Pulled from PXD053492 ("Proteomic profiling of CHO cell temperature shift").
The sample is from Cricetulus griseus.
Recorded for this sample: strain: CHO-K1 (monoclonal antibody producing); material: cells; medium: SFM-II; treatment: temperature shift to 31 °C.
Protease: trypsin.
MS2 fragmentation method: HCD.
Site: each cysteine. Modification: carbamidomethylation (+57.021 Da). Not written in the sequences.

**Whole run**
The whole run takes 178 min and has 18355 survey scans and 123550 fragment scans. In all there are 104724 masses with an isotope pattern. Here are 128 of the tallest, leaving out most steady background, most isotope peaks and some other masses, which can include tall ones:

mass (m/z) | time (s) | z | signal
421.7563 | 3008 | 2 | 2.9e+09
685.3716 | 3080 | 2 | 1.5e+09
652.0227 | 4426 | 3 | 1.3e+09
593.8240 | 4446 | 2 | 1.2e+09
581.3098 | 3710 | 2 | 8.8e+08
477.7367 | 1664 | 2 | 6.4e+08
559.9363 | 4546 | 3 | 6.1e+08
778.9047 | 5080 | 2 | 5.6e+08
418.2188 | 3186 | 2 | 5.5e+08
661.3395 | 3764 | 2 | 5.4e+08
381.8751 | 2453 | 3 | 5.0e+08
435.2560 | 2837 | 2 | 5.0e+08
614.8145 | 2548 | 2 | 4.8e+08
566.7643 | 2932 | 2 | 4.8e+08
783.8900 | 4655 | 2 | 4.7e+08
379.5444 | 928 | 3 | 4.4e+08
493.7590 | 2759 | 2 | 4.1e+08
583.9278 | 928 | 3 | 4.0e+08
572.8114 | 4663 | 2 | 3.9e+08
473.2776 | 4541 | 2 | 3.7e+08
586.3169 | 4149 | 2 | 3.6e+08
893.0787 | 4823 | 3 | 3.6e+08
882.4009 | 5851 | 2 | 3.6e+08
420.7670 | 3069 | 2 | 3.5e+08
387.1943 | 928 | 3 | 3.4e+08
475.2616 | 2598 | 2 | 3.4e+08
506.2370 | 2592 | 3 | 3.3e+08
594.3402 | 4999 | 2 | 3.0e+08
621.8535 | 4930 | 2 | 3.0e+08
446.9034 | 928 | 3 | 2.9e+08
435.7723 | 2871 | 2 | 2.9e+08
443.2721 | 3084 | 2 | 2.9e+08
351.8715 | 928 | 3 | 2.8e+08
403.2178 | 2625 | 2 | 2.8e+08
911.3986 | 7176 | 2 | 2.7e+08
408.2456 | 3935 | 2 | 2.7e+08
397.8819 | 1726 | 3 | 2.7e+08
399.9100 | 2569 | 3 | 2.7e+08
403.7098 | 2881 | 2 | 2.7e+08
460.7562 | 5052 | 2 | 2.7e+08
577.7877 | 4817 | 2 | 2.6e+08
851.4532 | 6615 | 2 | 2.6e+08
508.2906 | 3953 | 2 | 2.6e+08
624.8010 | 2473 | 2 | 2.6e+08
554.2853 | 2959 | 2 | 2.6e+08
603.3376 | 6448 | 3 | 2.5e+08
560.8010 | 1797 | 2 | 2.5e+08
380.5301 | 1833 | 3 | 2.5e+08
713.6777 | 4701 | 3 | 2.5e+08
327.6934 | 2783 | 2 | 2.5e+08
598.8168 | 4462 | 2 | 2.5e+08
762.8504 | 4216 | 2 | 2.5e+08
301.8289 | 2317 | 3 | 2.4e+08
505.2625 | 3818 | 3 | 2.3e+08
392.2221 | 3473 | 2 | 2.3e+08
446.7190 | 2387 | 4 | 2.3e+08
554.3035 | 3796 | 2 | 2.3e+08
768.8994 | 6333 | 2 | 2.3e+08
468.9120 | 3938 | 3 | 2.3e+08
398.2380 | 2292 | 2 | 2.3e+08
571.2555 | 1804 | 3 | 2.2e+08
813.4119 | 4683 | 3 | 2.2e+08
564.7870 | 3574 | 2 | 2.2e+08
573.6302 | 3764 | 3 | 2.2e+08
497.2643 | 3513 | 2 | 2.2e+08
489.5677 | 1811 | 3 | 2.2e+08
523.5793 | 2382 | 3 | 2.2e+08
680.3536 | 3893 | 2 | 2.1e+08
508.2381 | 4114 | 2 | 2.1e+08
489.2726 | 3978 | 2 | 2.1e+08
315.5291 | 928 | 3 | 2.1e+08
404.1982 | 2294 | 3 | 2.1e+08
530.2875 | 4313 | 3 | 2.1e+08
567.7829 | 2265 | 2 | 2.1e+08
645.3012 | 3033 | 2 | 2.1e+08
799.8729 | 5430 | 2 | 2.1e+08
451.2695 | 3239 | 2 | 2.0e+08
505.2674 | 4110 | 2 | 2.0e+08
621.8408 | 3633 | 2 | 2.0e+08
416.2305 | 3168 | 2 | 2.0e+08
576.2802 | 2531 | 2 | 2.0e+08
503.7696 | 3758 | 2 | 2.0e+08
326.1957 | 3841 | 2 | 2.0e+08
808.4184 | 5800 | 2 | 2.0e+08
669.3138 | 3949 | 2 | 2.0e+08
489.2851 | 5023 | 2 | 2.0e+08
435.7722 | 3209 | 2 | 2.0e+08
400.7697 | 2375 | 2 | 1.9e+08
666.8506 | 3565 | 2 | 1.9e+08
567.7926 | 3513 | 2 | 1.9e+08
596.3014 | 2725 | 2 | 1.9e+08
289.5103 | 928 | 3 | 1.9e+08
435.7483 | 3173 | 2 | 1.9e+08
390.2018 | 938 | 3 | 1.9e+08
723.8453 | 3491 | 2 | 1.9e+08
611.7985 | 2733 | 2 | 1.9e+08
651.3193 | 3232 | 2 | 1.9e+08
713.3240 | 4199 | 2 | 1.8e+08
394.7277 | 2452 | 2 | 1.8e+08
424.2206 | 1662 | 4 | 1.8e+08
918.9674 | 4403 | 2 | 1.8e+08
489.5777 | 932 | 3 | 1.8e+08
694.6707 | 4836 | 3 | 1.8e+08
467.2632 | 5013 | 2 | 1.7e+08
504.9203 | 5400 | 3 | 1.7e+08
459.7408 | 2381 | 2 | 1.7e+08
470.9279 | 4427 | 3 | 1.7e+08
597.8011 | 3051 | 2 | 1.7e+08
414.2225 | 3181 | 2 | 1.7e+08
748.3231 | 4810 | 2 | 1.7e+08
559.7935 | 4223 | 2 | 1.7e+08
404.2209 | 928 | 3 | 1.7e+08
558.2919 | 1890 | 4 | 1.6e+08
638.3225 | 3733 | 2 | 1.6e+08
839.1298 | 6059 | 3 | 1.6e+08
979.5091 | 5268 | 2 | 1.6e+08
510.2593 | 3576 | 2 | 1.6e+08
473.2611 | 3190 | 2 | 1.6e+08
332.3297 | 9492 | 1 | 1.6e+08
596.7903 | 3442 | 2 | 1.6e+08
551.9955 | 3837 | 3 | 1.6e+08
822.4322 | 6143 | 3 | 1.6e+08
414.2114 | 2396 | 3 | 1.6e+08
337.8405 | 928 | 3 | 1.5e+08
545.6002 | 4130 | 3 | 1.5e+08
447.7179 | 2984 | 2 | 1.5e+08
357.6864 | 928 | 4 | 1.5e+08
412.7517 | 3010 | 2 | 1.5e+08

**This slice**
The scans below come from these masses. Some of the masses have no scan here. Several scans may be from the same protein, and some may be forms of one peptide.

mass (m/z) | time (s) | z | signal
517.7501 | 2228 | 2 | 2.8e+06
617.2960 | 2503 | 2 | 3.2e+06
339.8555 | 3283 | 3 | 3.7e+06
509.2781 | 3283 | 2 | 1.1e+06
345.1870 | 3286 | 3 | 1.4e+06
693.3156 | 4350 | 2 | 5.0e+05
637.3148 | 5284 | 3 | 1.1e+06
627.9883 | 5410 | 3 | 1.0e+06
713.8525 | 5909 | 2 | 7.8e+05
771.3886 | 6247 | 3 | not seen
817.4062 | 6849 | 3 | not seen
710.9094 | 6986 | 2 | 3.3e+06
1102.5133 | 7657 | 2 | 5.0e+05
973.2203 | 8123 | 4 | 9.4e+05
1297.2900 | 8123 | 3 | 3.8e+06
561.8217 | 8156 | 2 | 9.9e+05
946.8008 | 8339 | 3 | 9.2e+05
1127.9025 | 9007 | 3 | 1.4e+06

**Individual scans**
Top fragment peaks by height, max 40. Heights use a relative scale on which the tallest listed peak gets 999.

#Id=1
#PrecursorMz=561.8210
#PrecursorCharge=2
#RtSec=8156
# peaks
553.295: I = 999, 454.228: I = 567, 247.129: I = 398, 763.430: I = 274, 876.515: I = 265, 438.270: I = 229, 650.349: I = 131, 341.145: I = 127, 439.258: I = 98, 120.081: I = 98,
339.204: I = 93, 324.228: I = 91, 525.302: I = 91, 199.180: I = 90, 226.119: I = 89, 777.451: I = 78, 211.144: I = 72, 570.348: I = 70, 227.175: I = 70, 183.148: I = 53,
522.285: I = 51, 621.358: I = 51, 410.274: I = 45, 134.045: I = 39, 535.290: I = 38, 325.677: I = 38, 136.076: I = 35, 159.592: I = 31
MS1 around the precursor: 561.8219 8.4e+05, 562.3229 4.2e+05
Best match: DPQLVPILID 99%
Source protein: Sterol-4-alpha-carboxylate 3-dehydrogenase, decarboxylating (Nsdhl, A0A8C2M9Y1)
Ions assigned: y1 (134.045), y2 (247.129), y5 (570.348), b3 (341.145), b4 (454.228), b5 (553.295), b6 (650.349), b7 (763.430), b8 (876.515), b5-H2O (535.290), a5 (525.302), PI-CO internal (183.148), IL-CO internal (199.180), PI internal (211.144), PQ internal (226.119), IL internal (227.175), PIL internal (324.228), PQL internal (339.204), PQLV internal (438.270)

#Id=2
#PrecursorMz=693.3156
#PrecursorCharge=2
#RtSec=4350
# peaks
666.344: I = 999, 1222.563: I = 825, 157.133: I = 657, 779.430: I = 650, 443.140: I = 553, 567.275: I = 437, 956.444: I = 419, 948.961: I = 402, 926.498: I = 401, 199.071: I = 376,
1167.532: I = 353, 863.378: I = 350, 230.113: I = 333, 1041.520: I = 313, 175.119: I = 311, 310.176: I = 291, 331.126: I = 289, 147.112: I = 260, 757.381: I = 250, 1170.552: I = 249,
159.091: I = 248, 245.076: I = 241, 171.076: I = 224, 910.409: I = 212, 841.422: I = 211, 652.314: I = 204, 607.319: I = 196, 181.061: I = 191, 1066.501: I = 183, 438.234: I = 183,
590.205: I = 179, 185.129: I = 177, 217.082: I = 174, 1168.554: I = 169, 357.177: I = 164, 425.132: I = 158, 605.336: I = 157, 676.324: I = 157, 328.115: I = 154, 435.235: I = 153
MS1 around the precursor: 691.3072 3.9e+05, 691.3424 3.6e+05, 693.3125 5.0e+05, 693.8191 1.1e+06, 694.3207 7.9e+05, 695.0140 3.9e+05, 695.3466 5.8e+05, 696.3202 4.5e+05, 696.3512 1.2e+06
Best match: TNDVDFSPTFSR 99%
Source protein: Zinc finger MYM-type protein 2 isoform X1 (Zmym2, A0A8C2MPX5)
Ions assigned: y1 (175.119), y5 (607.319), y7 (841.422), y8 (956.444), y10 (1170.552), b3 (331.126), b2-NH3 (199.071)
Probably co-isolated: ESEDFIVEQYK, 2+, precursor 693.82. Ions: y1 (147.112), b2 (217.082), y2 (310.176), y3 (438.234), y4 (567.275), y5 (666.344), y6 (779.430), y7 (926.498), y8 (1041.520)

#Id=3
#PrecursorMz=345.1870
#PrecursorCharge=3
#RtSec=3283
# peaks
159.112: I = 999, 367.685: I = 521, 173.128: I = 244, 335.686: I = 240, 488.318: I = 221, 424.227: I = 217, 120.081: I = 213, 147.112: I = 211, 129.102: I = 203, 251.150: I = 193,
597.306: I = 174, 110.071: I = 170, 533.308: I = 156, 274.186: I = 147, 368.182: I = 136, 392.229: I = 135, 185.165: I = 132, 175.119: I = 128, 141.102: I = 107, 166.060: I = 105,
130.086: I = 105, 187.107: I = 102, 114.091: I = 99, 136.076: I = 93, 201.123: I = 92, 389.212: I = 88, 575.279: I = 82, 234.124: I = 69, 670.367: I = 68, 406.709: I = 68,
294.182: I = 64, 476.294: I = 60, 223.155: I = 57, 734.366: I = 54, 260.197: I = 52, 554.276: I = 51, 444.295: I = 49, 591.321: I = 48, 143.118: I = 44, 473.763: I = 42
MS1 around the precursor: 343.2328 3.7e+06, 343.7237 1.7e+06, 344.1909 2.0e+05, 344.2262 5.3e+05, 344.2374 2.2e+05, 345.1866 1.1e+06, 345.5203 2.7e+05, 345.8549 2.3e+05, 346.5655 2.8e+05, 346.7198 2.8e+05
Best match: SVLHGM(+15.99)VFK 99%
Source protein: T-complex protein 1 subunit theta (Cct8, A0A8C2QC84)
Ions assigned: y1 (147.112), y2 (294.182), y5 (597.306), y6 (734.366), y6(2+) (367.685), y7(2+) (424.227), y8(2+) (473.763), b2 (187.107), y1-H2O (129.102), y1-NH3 (130.086), y5-CH4SO (533.308), y6-CH4SO (670.367), y6-CH4SO(2+) (335.686), y7-CH4SO(2+) (392.229), a2 (159.112), LH-CO internal (223.155), LH internal (251.150), imm. H (110.071), imm. F (120.081)

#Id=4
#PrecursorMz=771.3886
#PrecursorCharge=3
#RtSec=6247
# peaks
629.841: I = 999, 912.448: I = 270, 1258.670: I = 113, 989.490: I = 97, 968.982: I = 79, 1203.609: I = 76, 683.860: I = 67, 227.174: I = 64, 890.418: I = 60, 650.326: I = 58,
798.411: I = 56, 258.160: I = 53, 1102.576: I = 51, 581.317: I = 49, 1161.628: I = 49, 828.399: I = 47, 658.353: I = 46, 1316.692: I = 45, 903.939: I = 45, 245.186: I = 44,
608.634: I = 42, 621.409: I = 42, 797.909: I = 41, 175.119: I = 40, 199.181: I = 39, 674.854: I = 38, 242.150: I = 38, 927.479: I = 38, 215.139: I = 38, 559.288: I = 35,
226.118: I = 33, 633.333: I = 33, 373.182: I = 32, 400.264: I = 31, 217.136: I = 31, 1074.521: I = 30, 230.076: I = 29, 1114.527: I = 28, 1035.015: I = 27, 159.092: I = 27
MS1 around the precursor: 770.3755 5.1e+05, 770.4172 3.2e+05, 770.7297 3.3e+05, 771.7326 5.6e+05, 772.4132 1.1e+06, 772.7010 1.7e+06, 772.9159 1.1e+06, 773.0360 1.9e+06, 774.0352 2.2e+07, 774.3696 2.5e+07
Best match: unassigned

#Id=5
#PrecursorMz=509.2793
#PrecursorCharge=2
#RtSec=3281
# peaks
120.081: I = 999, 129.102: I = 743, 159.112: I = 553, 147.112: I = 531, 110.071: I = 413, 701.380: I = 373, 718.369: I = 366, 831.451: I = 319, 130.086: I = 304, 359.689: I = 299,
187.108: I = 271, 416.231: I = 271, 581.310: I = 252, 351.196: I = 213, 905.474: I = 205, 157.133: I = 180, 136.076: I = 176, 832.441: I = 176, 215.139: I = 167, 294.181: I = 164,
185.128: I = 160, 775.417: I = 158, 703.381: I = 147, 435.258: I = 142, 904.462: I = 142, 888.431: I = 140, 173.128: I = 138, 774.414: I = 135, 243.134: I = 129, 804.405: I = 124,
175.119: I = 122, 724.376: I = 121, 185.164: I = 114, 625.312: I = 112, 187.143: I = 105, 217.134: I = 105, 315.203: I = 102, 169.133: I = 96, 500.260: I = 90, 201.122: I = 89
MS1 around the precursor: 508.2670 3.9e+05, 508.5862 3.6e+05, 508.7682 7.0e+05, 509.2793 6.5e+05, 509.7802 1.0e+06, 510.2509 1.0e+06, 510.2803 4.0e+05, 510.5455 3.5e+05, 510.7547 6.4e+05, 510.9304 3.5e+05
Compared with scan 3, this peptide measures about 16.00 Da lighter. Shared peaks include that scan's b2, y1 and y2. Shifted by that mass, divided by the ion's charge: scan 3's y5 to 581.310, y6 to 718.369, y6(2+) to 359.689, y7(2+) to 416.231.
Best match: SVLHGMVFK 99%
Source protein: T-complex protein 1 subunit theta (Cct8, A0A8C2QC84)
Ions assigned: y1 (147.112), y2 (294.181), y5 (581.310), y6 (718.369), y6(2+) (359.689), y7 (831.451), y7(2+) (416.231), b2 (187.108), b6 (625.312), b7 (724.376), y1-H2O (129.102), y1-NH3 (130.086), a2 (159.112), imm. H (110.071), imm. F (120.081)

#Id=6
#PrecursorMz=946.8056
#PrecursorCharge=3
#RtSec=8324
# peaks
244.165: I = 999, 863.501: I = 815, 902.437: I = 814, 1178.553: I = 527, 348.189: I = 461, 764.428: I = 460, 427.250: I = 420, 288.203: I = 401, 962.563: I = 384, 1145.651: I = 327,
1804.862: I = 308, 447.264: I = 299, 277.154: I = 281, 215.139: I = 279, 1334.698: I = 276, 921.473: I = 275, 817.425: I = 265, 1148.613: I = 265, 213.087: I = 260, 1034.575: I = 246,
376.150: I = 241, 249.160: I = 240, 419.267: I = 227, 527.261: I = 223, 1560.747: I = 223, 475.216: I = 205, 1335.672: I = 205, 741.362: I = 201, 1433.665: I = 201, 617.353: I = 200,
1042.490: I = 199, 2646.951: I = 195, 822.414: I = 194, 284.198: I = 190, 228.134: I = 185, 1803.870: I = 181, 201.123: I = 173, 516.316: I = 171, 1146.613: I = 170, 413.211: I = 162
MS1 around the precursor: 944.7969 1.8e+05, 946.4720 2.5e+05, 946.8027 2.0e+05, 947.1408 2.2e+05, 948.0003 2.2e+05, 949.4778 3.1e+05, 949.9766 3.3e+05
Best match: LALEPDSPCTFLSAGEDAVVFTIDLR isolated at M+2 90%
Source protein: DDB1 and CUL4 associated factor 8 (Dcaf8, G3H7Y3)
Ions assigned: y2 (288.203), y4 (516.316), y5 (617.353), y6 (764.428), y7 (863.501), y8 (962.563), y10 (1148.613), y12 (1334.698), b4 (427.250), FLS internal (348.189)

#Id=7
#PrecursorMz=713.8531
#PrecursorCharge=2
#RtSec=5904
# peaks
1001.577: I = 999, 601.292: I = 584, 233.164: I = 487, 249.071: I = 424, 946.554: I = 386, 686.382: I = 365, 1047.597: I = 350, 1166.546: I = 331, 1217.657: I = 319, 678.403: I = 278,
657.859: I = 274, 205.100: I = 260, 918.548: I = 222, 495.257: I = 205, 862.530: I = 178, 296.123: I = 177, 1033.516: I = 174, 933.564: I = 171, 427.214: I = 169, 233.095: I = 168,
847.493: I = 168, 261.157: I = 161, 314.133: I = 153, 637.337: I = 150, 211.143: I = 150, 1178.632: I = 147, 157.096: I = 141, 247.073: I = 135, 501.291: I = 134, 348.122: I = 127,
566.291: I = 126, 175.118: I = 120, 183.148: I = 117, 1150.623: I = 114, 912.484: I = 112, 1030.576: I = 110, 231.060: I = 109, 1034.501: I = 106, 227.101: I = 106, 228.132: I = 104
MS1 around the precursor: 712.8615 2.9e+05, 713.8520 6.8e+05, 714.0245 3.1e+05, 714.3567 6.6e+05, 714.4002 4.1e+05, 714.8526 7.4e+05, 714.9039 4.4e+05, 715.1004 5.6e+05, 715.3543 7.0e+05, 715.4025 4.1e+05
Best match: LFGYRPLVTMDD 99%
Source protein: Sterol-4-alpha-carboxylate 3-dehydrogenase, decarboxylating (Nsdhl, A0A8C2M9Y1)
Ions assigned: y2 (249.071), y10 (1166.546), b2 (261.157), b5 (637.337), b7 (847.493), b8 (946.554), b9 (1047.597), b10 (1178.632), y2-H2O (231.060), b9-NH3 (1030.576), a2 (233.164), a8 (918.548), TMD internal (348.122)

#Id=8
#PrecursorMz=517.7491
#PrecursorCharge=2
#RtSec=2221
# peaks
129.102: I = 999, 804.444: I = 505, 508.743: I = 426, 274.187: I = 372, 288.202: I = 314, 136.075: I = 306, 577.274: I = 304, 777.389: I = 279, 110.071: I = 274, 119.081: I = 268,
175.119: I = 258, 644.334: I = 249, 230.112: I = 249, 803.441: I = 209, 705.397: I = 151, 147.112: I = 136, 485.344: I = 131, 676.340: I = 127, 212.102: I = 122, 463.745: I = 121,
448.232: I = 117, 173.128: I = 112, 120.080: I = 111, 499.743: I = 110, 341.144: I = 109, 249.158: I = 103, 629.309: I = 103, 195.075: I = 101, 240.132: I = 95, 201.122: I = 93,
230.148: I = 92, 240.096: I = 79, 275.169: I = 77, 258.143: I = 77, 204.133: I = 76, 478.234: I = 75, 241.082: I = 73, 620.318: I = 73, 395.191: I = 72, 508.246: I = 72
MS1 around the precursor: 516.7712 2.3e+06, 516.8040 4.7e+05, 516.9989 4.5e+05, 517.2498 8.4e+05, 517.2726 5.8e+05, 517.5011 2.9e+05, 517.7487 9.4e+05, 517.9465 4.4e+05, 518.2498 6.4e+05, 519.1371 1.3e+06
Best match: QETVECLR 99%
Source protein: calcium/calmodulin-dependent protein kinase (Camk2g, A0A9J7J5Z8)
Ions assigned: y1 (175.119), y2 (288.202), y3 (448.232), y4 (577.274), y5 (676.340), y6 (777.389), b2-H2O (240.096), b2-NH3 (241.082), b3-H2O (341.144), a2 (230.112), p-H2O(2+) (508.743)

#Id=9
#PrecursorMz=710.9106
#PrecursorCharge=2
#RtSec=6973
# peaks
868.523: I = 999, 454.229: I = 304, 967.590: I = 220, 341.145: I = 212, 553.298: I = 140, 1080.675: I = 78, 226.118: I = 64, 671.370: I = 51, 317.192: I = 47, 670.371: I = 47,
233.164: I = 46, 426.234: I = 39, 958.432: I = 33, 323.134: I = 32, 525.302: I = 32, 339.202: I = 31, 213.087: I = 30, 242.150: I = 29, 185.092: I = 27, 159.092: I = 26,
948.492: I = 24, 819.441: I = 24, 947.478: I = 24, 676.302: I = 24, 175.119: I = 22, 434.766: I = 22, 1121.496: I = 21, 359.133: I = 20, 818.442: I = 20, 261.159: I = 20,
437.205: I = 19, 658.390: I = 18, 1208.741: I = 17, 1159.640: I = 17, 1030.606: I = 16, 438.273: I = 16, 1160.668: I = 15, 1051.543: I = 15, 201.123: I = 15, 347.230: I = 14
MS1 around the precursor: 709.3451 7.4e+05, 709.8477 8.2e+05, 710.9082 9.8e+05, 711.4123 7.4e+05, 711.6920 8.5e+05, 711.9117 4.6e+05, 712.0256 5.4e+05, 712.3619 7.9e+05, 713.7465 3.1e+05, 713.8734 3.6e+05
Against scan 1, the neutral mass is about 298.18 Da heavier. Shared peaks include that scan's b3, b4 and b5. Shifted by that mass: that scan's y5 to 868.523 (y8 here).
Best match: DPQLVPILIDAAR 99%
Source protein: Sterol-4-alpha-carboxylate 3-dehydrogenase, decarboxylating (Nsdhl, A0A8C2M9Y1)
Ions assigned: y1 (175.119), y3 (317.192), y6 (658.390), y8 (868.523), y8(2+) (434.766), y9 (967.590), y10 (1080.675), y11 (1208.741), b2 (213.087), b3 (341.145), b4 (454.229), b5 (553.298), b3-H2O (323.134), b4-NH3 (437.205), a2 (185.092), a4 (426.234), a5 (525.302), PQ internal (226.118), QL internal (242.150), PQL internal (339.202), PQLV internal (438.273)

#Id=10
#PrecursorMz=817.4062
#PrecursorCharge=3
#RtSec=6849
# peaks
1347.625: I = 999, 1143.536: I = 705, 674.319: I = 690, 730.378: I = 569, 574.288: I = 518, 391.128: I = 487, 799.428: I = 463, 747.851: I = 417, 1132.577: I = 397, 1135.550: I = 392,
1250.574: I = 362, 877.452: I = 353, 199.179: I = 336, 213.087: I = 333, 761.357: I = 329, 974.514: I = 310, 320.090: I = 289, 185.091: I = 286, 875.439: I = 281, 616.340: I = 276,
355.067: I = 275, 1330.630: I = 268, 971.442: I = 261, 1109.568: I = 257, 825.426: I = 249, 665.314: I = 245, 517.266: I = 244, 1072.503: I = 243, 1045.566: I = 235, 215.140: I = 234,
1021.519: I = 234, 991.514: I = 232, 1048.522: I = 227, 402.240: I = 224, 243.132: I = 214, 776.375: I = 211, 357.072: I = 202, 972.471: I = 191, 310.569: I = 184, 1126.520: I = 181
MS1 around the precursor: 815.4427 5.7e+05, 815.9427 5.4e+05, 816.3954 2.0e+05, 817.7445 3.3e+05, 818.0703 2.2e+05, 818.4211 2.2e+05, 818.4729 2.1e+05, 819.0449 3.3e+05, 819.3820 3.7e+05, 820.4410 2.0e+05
Best match: LIAQACVSIFPDSGNFNVDNIR 99%
Source protein: T-complex protein 1 subunit theta (Cct8, A0A8C2QC84)
Ions assigned: y3 (402.240), y4 (517.266), y5 (616.340), y6 (730.378), y7 (877.452), y9 (1048.522), y10 (1135.550), y11 (1250.574), y12 (1347.625), y12(2+) (674.319), y13(2+) (747.851), y12-H2O(2+) (665.314), b8-H2O (825.426), a2 (199.179), PD-CO internal (185.091), PD internal (213.087)

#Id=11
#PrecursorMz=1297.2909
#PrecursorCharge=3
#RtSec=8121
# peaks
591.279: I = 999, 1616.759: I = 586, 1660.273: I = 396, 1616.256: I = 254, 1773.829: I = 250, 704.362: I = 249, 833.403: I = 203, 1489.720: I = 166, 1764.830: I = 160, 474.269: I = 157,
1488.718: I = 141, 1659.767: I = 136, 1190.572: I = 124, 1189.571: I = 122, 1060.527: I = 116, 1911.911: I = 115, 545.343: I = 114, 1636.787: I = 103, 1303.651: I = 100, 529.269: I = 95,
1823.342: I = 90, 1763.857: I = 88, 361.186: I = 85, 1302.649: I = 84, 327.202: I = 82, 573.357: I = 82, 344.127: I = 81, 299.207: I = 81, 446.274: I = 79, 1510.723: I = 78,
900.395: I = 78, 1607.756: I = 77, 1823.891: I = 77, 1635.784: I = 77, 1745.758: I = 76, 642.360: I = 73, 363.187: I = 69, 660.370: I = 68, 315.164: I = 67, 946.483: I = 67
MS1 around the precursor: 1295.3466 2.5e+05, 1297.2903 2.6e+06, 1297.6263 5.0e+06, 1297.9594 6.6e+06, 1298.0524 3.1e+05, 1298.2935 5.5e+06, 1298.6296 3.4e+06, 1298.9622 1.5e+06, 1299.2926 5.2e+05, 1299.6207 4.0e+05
Best match: VFVGGLSPDTSEEQIKEYFGAFGEIENIELPMDTK 90%
Source protein: Heterogeneous nuclear ribonucleoprotein D-like (Hnrnpdl, A0A8C2LUA3)
Ions assigned: y3 (363.187), y5 (591.279), y6 (704.362), y7 (833.403), y8 (946.483), y11 (1302.649), y13 (1488.718), y14 (1635.784), y16 (1763.857), b7 (660.370), b11 (1060.527), b12 (1189.571), b7-H2O (642.360), GGLS internal (315.164), VGGL internal (327.202), PMD internal (344.127), FVGG internal (361.186), b12 isotope (1190.572), y11 isotope (1303.651), y13 isotope (1489.720), y14 isotope (1636.787)

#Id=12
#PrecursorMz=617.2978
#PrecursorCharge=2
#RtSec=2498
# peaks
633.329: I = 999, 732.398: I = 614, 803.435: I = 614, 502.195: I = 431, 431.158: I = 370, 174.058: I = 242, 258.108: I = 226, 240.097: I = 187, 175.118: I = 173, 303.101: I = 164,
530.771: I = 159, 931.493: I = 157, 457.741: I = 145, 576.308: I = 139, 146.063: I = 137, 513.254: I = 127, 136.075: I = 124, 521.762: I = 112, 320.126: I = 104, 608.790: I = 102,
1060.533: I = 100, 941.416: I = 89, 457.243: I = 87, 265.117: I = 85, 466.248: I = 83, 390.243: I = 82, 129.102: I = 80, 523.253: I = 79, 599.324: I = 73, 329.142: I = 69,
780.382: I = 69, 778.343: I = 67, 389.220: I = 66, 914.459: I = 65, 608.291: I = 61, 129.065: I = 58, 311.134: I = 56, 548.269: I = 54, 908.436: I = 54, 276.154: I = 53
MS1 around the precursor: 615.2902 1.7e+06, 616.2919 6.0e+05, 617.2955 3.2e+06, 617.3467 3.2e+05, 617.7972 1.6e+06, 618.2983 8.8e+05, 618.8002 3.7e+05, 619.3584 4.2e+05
Best match: (+42.01)-MEQAVGGESKR 99%
Source protein: Sterol-4-alpha-carboxylate 3-dehydrogenase, decarboxylating (Nsdhl, A0A8C2M9Y1)
Ions assigned: y1 (175.118), y3 (390.243), y5 (576.308), y6 (633.329), y7 (732.398), y8 (803.435), y9 (931.493), y9(2+) (466.248), y10 (1060.533), y10(2+) (530.771), b1 (174.058), b2 (303.101), b3 (431.158), b4 (502.195), y9-NH3 (914.459), y9-H2O(2+) (457.243), y9-NH3(2+) (457.741), y10-H2O(2+) (521.762), a1 (146.063), p-H2O(2+) (608.291), EQ-H2O internal (240.097), EQ internal (258.108), EQA-H2O internal (311.134), EQA internal (329.142)

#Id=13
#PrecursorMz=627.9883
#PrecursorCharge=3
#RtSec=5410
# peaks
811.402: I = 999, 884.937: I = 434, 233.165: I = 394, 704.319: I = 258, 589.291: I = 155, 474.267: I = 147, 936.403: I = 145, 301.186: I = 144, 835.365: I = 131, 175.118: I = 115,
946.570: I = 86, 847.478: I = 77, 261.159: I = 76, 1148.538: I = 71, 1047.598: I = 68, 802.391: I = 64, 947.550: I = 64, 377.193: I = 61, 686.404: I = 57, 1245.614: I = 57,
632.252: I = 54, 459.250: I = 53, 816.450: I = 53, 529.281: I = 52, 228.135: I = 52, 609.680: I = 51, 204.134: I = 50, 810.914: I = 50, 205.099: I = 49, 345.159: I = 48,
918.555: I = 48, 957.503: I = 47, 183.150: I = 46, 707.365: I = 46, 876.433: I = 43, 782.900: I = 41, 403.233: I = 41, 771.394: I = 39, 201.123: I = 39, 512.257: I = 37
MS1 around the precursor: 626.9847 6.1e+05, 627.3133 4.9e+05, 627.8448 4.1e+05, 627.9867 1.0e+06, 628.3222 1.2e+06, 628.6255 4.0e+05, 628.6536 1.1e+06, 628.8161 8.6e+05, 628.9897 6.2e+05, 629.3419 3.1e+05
Compared with scan 7, this peptide measures about 455.25 Da heavier. Recurring here: scan 7's b2, b7 and b9. Shifted by that mass: scan 7's y2 to 704.319 (y6 here).
Best match: LFGYRPLVTMDDAVER 99%
Source protein: Sterol-4-alpha-carboxylate 3-dehydrogenase, decarboxylating (Nsdhl, A0A8C2M9Y1)
Ions assigned: y1 (175.118), y3 (403.233), y4 (474.267), y5 (589.291), y6 (704.319), y7 (835.365), y8 (936.403), y11 (1245.614), y13(2+) (782.900), y14(2+) (811.402), y15(2+) (884.937), b2 (261.159), b7 (847.478), b9 (1047.598), y14-H2O(2+) (802.391), a2 (233.165), VT internal (201.123), GYR internal (377.193)

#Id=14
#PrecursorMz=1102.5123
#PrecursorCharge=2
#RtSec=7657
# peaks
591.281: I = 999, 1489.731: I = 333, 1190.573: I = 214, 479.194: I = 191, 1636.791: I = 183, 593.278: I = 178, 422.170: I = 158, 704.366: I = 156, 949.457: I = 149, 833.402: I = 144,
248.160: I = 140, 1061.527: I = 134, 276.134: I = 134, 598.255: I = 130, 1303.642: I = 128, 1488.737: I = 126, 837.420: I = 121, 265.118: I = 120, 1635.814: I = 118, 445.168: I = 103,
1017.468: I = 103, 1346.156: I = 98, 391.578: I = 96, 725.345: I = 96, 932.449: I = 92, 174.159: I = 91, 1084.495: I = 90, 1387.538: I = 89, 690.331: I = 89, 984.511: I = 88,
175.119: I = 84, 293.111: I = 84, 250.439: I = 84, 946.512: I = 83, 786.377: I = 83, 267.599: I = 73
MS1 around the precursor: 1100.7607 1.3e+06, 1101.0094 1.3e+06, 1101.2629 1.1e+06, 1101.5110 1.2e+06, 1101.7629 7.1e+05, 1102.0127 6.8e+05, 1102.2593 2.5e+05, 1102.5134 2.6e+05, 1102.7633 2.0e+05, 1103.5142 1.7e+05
Against scan 11, this peptide measures about 1685.84 Da lighter. Recurring here: scan 11's y5, y6 and y7.
Best match: EYFGAFGEIEN(+0.98)IELPMDTK 95%
Source protein: Heterogeneous nuclear ribonucleoprotein D-like (Hnrnpdl, A0A8C2LUA3)
Ions assigned: y2 (248.160), y5 (591.281), y6 (704.366), y7 (833.402), y9 (1061.527), y10 (1190.573), y11 (1303.642), y13 (1489.731), y14 (1636.791), b2 (293.111), b3-H2O (422.170), b4-H2O (479.194), a2 (265.118), FGA internal (276.134)

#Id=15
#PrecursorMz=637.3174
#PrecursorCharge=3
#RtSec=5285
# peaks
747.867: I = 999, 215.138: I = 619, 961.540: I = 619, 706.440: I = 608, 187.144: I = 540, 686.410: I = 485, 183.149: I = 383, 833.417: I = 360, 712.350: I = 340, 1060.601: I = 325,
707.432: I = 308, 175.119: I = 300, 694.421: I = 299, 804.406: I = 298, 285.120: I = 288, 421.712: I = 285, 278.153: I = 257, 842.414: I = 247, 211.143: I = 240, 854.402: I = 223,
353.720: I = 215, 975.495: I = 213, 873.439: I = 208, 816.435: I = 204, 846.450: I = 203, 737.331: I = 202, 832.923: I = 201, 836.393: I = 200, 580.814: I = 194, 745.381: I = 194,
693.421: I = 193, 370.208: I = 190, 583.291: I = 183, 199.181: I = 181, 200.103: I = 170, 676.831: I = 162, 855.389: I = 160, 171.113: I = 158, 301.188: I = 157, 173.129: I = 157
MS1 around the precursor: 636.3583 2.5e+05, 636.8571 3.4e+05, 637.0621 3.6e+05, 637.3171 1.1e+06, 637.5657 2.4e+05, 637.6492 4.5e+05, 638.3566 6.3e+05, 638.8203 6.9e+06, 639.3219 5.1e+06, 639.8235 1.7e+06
Best match: SGTGIAAMSVMRPEMIMK 90%
Source protein: V-type proton ATPase proteolipid subunit (Atp6v0c, G3I2T6)
Ions assigned: y2 (278.153), y11(2+) (676.831), y12(2+) (712.350), y13(2+) (747.867), y14(2+) (804.406), y15(2+) (832.923), b4-H2O (285.120)

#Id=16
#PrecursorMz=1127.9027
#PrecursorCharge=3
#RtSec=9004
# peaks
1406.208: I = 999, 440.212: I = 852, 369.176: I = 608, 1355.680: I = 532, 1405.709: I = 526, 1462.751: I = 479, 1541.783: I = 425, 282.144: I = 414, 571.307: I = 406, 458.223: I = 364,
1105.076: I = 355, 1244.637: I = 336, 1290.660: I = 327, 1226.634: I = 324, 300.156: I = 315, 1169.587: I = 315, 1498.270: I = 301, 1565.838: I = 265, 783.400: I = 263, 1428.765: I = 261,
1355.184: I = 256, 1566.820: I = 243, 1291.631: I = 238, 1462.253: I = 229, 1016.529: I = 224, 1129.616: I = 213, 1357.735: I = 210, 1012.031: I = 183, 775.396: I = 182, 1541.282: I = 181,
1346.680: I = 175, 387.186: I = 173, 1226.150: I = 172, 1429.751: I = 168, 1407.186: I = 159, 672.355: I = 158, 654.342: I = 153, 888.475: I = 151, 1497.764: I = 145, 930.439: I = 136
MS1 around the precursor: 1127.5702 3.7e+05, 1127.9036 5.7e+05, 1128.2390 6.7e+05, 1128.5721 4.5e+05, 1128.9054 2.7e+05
Best match: EVASQVGVPLQDLMVRN(+0.98)DSPCGTTIGPILASR 25%; else EVASQ(+0.98)VGVPLQDLMVRNDSPCGTTIGPILASR 20%; else EVASQVGVPLQ(+0.98)DLMVRNDSPCGTTIGPILASR 5%
Source protein: Aspartyl aminopeptidase (Dnpep, A0A9J7F7L7), if the peptide is right
Ions assigned for the first candidate: y14 (1429.751), y28(2+) (1498.270), y29(2+) (1541.783), b3 (300.156), b4 (387.186), b15 (1566.820), b3-H2O (282.144), b4-H2O (369.176)

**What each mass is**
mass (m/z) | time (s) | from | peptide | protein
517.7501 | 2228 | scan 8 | QETVECLR | Camk2g
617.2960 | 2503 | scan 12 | (+42.01)-MEQAVGGESKR | Nsdhl
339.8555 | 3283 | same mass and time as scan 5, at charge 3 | SVLHGMVFK | Cct8
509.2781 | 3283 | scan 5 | SVLHGMVFK | Cct8
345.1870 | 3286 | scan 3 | SVLHGM(+15.99)VFK | Cct8
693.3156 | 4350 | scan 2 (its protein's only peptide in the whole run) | TNDVDFSPTFSR | Zmym2 (rests on one peptide)
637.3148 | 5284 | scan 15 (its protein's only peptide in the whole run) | SGTGIAAMSVMRPEMIMK | Atp6v0c (rests on one peptide)
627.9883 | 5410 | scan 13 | LFGYRPLVTMDDAVER | Nsdhl
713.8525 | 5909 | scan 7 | LFGYRPLVTMDD | Nsdhl
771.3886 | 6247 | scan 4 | no label | -
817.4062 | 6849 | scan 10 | LIAQACVSIFPDSGNFNVDNIR | Cct8
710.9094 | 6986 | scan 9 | DPQLVPILIDAAR | Nsdhl
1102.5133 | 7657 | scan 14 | EYFGAFGEIEN(+0.98)IELPMDTK | Hnrnpdl
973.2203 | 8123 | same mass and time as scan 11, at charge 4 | VFVGGLSPDTSEEQIKEYFGAFGEIENIELPMDTK | Hnrnpdl
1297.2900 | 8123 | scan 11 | VFVGGLSPDTSEEQIKEYFGAFGEIENIELPMDTK | Hnrnpdl
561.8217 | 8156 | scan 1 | DPQLVPILID | Nsdhl
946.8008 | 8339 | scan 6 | LALEPDSPCTFLSAGEDAVVFTIDLR isolated at M+2 | Dcaf8
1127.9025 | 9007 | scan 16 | EVASQVGVPLQDLMVRN(+0.98)DSPCGTTIGPILASR (only a guess) | Dnpep, if the peptide is right

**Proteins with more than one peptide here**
- Scans 1, 7, 9, 12 and 13: 5 peptides of Sterol-4-alpha-carboxylate 3-dehydrogenase, decarboxylating (Nsdhl, A0A8C2M9Y1). These scans cover residues 1-11, 193-205 and 331-346 of its 358 residues.
- Scans 3, 5 and 10: 2 peptides of T-complex protein 1 subunit theta (Cct8, A0A8C2QC84). These scans cover residues 182-203 and 216-224 of its 548 residues.
- Scans 11 and 14: 2 peptides of Heterogeneous nuclear ribonucleoprotein D-like (Hnrnpdl, A0A8C2LUA3). These scans cover residues 240-274 of its 425 residues.